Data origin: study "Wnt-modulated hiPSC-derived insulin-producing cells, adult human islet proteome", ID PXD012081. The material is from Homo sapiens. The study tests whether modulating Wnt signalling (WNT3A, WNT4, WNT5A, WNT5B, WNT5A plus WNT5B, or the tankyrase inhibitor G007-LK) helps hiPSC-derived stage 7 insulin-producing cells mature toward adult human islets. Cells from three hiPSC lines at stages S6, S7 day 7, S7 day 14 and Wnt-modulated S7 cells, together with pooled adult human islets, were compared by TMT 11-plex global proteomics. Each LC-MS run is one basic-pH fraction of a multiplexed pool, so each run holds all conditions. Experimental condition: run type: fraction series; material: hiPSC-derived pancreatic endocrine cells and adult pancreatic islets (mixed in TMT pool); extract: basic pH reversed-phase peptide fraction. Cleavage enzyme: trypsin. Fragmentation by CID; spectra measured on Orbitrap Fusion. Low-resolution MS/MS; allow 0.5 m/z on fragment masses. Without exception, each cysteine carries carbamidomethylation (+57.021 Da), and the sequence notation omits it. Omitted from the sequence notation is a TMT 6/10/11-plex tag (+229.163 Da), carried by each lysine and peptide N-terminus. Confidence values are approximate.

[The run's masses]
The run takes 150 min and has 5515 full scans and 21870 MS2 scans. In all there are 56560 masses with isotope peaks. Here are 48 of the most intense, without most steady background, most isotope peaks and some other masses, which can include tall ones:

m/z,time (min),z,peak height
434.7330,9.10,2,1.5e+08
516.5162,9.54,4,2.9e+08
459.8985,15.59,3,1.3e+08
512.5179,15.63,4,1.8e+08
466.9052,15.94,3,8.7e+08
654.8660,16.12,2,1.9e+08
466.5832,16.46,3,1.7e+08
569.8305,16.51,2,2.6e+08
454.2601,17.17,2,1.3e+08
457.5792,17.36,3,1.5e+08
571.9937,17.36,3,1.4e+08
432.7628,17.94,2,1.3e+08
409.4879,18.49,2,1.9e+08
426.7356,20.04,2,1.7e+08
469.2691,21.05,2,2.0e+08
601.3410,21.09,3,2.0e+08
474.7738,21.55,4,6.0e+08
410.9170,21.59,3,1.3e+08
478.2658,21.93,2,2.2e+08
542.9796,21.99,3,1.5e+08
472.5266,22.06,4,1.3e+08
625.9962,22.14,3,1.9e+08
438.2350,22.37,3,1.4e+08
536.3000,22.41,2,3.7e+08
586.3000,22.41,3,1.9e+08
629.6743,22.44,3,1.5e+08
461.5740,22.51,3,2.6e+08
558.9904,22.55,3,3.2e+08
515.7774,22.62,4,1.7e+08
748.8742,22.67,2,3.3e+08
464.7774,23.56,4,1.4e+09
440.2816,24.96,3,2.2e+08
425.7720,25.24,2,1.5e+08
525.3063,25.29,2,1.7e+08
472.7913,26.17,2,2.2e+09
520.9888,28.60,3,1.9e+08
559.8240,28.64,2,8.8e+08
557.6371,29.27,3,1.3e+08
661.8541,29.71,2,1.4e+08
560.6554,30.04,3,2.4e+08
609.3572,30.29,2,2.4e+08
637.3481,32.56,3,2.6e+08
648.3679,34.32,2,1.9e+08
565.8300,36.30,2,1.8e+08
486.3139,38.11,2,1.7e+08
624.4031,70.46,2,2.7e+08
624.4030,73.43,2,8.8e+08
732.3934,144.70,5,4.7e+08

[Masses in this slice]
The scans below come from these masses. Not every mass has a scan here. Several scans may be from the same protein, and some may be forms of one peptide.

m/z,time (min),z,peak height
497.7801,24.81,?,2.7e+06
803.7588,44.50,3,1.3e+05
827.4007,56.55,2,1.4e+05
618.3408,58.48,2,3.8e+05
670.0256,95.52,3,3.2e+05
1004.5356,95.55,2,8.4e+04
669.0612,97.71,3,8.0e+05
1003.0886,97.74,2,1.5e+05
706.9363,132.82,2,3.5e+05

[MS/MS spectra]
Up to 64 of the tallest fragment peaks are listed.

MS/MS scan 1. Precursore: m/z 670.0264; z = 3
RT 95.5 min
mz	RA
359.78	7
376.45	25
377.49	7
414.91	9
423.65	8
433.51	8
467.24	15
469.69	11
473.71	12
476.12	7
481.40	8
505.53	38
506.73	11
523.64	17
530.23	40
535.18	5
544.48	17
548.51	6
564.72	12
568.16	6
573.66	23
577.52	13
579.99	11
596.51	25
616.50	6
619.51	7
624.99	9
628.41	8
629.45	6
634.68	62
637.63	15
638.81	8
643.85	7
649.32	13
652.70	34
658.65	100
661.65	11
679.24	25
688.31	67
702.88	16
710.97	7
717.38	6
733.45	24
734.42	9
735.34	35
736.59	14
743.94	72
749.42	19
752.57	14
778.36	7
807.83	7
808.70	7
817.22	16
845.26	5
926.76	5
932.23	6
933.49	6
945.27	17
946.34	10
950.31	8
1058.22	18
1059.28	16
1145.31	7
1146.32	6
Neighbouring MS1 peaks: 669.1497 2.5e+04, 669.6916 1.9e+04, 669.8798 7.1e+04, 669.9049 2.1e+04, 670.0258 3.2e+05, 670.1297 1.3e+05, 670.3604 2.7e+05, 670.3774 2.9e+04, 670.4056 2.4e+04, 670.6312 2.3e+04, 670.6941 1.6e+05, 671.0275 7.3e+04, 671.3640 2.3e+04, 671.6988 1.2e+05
Fragment matches: y1+ +K at 376.45 | y2+ +E at 505.53 | y3+ +E at 634.68 | y4+ +T at 735.34 | y6++ +SQ at 476.12 | b3+ +FLE at 619.51 | b4+ +N at 733.45 | b6++ +PD at 473.71 | b7++ +L at 530.23 | b8++ +S at 573.66 | b9++ +Q at 637.63 | b10++ +T at 688.31 | b11++ +E at 752.57 | b12++ +E at 817.22 | y3-H2O+ at 616.50 | y4-H2O+ at 717.38 | y6-NH3+ at 933.49 | b9-H2O++ at 628.41 | y1+ M+1 at 377.49 | b4+ M+1 at 734.42
Best match: FLENPDLSQTEEK - 99%
From: Ribosome assembly protein METTL17, mitochondrial (METTL17, Q9H7H0)

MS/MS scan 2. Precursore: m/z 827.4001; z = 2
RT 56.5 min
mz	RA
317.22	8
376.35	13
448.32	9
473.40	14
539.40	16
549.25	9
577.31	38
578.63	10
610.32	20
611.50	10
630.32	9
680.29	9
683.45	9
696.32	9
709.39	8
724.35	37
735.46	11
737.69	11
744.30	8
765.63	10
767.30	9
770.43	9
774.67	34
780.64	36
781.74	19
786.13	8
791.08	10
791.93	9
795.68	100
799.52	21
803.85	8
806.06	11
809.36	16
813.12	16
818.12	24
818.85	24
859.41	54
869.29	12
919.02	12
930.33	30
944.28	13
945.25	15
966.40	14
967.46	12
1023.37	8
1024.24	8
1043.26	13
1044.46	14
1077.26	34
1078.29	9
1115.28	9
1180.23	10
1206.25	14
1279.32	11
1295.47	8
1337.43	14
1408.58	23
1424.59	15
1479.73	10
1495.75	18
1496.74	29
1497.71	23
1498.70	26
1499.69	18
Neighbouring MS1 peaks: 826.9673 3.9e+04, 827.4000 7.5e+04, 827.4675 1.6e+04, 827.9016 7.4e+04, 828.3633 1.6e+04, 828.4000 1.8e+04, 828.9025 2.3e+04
Fragment matches: y7+ at 859.41 | y8+ +A at 930.33 | y9+ +F at 1077.26 | y9++ at 539.40 | y11+ +ME at 1337.43 | b1+ +S at 317.22 | b2+ +M at 448.32 | b3+ +E at 577.31 | b4+ +F at 724.35 | b5+ +A at 795.68 | b10+ at 1408.58 | b11+ +A at 1479.73 | y6-H2O+ at 744.30 | a3+ at 549.25 | a4+ at 696.32 | a5+ at 767.30 | y9+ M+1 at 1078.29
Best match: SMEFAPCQVEAR - 99%
From: Nuclear pore membrane glycoprotein 210 (NUP210, Q8TEM1)

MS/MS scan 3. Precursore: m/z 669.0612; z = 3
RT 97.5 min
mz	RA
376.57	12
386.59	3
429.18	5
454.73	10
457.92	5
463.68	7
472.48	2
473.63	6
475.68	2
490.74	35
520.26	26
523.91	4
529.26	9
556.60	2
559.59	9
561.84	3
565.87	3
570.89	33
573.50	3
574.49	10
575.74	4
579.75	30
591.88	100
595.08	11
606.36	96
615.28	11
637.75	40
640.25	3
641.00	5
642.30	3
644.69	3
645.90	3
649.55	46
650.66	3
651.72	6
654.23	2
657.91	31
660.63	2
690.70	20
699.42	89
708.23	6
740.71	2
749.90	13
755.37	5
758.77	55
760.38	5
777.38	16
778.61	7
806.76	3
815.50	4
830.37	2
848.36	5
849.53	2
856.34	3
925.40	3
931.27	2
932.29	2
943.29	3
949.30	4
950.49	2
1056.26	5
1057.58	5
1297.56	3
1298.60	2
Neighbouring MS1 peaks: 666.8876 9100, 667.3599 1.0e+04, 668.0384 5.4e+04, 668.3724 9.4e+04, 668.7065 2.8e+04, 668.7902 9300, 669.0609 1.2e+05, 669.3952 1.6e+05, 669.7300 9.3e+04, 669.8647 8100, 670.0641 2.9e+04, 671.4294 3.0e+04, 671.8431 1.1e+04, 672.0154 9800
Fragment matches: y1+ +K at 376.57 | y2+ +N at 490.74 | y4+ +VT at 690.70 | y9++ at 575.74 | b2+ +GV at 386.59 | b9++ at 529.26 | b10++ +T at 579.75 | b11++ +A at 615.28 | b13++ +SV at 708.23 | b14++ +T at 758.77 | y3-H2O+ at 573.50 | y3-NH3+ at 574.49 | b9-H2O++ at 520.26 | b12-H2O++ at 649.55 | b14-H2O++ at 749.90
Best match: GVAIGQTSLTASVTNK - 90%
From: Nuclear pore membrane glycoprotein 210 (NUP210, Q8TEM1)

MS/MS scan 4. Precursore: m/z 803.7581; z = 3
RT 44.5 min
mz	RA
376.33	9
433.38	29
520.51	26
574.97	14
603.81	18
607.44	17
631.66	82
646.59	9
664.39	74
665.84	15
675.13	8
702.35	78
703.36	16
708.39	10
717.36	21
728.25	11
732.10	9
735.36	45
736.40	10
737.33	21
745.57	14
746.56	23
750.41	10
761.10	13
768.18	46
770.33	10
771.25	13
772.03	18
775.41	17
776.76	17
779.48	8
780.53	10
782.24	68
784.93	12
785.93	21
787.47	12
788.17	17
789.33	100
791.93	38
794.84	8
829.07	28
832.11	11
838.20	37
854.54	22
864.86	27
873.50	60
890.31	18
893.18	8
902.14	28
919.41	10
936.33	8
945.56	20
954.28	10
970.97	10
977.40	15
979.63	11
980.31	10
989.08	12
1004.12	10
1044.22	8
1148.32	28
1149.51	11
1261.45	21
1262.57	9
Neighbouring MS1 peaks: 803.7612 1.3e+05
Fragment matches: y1+ +K at 376.33 | y2+ +G at 433.38 | y3+ +S at 520.51 | y4+ +S at 607.44 | y5+ +G at 664.39 | y6+ +A at 735.36 | y8+ +IA at 919.41 | y17++ at 854.54 | b5+ at 702.35 | b6+ +S at 789.33 | b7+ +T at 890.31 | b8+ +S at 977.40 | b11++ +GN(+0.98)L at 631.66 | b16++ at 838.20 | b17++ +A at 873.50 | b18++ +G at 902.14 | b19++ +S at 945.56 | b20++ +S at 989.08 | b16-H2O++ at 829.07 | b18-H2O++ at 893.18 | b19-H2O++ at 936.33 | b5+ M+1 at 703.36 | y6+ M+1 at 736.40
Best match: QSSAVSTSGN(+0.98)LNGGIAAGSSGK - 60%; else QSSAVSTSGNLN(+0.98)GGIAAGSSGK - 10%
From: Set1/Ash2 histone methyltransferase complex subunit ASH2 (ASH2L, Q9UBL3), if the peptide is right

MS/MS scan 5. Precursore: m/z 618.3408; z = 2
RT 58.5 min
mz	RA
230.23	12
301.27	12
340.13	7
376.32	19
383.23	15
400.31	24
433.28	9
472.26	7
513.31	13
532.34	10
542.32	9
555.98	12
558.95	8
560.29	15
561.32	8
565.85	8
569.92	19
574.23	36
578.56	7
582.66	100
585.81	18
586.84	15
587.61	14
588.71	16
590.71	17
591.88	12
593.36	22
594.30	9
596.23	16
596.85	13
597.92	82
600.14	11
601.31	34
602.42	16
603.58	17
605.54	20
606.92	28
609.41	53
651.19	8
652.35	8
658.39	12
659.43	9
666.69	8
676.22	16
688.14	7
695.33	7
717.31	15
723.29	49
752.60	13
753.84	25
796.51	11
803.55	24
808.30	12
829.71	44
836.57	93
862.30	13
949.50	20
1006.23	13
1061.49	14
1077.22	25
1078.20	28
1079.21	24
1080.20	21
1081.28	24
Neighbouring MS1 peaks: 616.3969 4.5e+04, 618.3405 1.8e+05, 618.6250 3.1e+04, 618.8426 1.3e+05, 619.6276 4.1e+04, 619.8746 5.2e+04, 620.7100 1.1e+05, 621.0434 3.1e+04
Fragment matches: y4+ at 400.31 | y5+ +L at 513.31 | y6+ +Y at 676.22 | y7+ +W at 862.30 | y8+ +S at 949.50 | b3+ +GSW at 560.29 | b4+ +Y at 723.29 | b5+ +L at 836.57 | b8+ +PAG at 1061.49 | y4-NH3+ at 383.23 | b3-H2O+ at 542.32 | a3+ at 532.34 | a4+ at 695.33 | precursor-H2O++ at 609.41
Best match: GSWYLPAGR - 99%
From: 8-oxo-dGDP phosphatase NUDT18 (NUDT18, Q6ZVK8)

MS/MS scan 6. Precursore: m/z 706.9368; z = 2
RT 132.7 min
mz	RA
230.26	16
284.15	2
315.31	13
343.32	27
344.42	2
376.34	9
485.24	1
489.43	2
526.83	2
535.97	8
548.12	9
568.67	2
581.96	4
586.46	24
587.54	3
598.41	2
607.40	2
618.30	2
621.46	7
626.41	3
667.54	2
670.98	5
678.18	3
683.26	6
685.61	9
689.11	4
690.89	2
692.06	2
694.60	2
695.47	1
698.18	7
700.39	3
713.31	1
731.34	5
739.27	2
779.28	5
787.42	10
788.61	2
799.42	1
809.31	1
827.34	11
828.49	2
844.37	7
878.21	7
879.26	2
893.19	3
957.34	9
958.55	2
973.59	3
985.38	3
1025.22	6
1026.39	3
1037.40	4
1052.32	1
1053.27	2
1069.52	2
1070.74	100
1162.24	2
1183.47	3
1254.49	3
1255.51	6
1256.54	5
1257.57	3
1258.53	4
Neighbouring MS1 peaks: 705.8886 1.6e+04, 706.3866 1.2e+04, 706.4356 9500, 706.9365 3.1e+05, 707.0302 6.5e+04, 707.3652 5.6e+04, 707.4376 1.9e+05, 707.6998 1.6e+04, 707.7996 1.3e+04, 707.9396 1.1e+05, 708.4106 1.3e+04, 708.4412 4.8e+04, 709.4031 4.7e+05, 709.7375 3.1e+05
Fragment matches: y1+ +K at 376.34 | y2+ +L at 489.43 | y3+ +P at 586.46 | y4+ +N at 700.39 | y5+ +S at 787.42 | y6+ +W at 973.59 | y7+ +P at 1070.74 | y7++ at 535.97 | b1+ +L at 343.32 | b3+ +PW at 626.41 | b5+ +SN at 827.34 | a1+ at 315.31 | a4+ at 685.61 | precursor-H2O++ at 698.18 | y3+ M+1 at 587.54 | y5+ M+1 at 788.61 | b5+ M+1 at 828.49
Best match: LPWSNPLK - 99%
From: tRNA (guanine(6)-N(2))-methyltransferase THUMP3 (THUMPD3, Q9BV44)

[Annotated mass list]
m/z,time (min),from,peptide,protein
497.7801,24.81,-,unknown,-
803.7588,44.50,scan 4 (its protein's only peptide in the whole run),QSSAVSTSGN(+0.98)LNGGIAAGSSGK (uncertain),"ASH2L, if the peptide is right (rests on one peptide)"
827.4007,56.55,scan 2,SMEFAPCQVEAR,NUP210
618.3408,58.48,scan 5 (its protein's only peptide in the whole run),GSWYLPAGR,NUDT18 (rests on one peptide)
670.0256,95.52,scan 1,FLENPDLSQTEEK,METTL17
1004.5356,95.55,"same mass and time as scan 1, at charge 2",FLENPDLSQTEEK,METTL17
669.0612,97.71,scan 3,GVAIGQTSLTASVTNK,NUP210
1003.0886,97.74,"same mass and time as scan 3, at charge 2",GVAIGQTSLTASVTNK,NUP210
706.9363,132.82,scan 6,LPWSNPLK,THUMPD3

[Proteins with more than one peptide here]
- Scans 2 and 3: 2 peptides of Nuclear pore membrane glycoprotein 210 (NUP210, Q8TEM1). These scans cover residues 537-548 and 1048-1063 of its 1887 residues.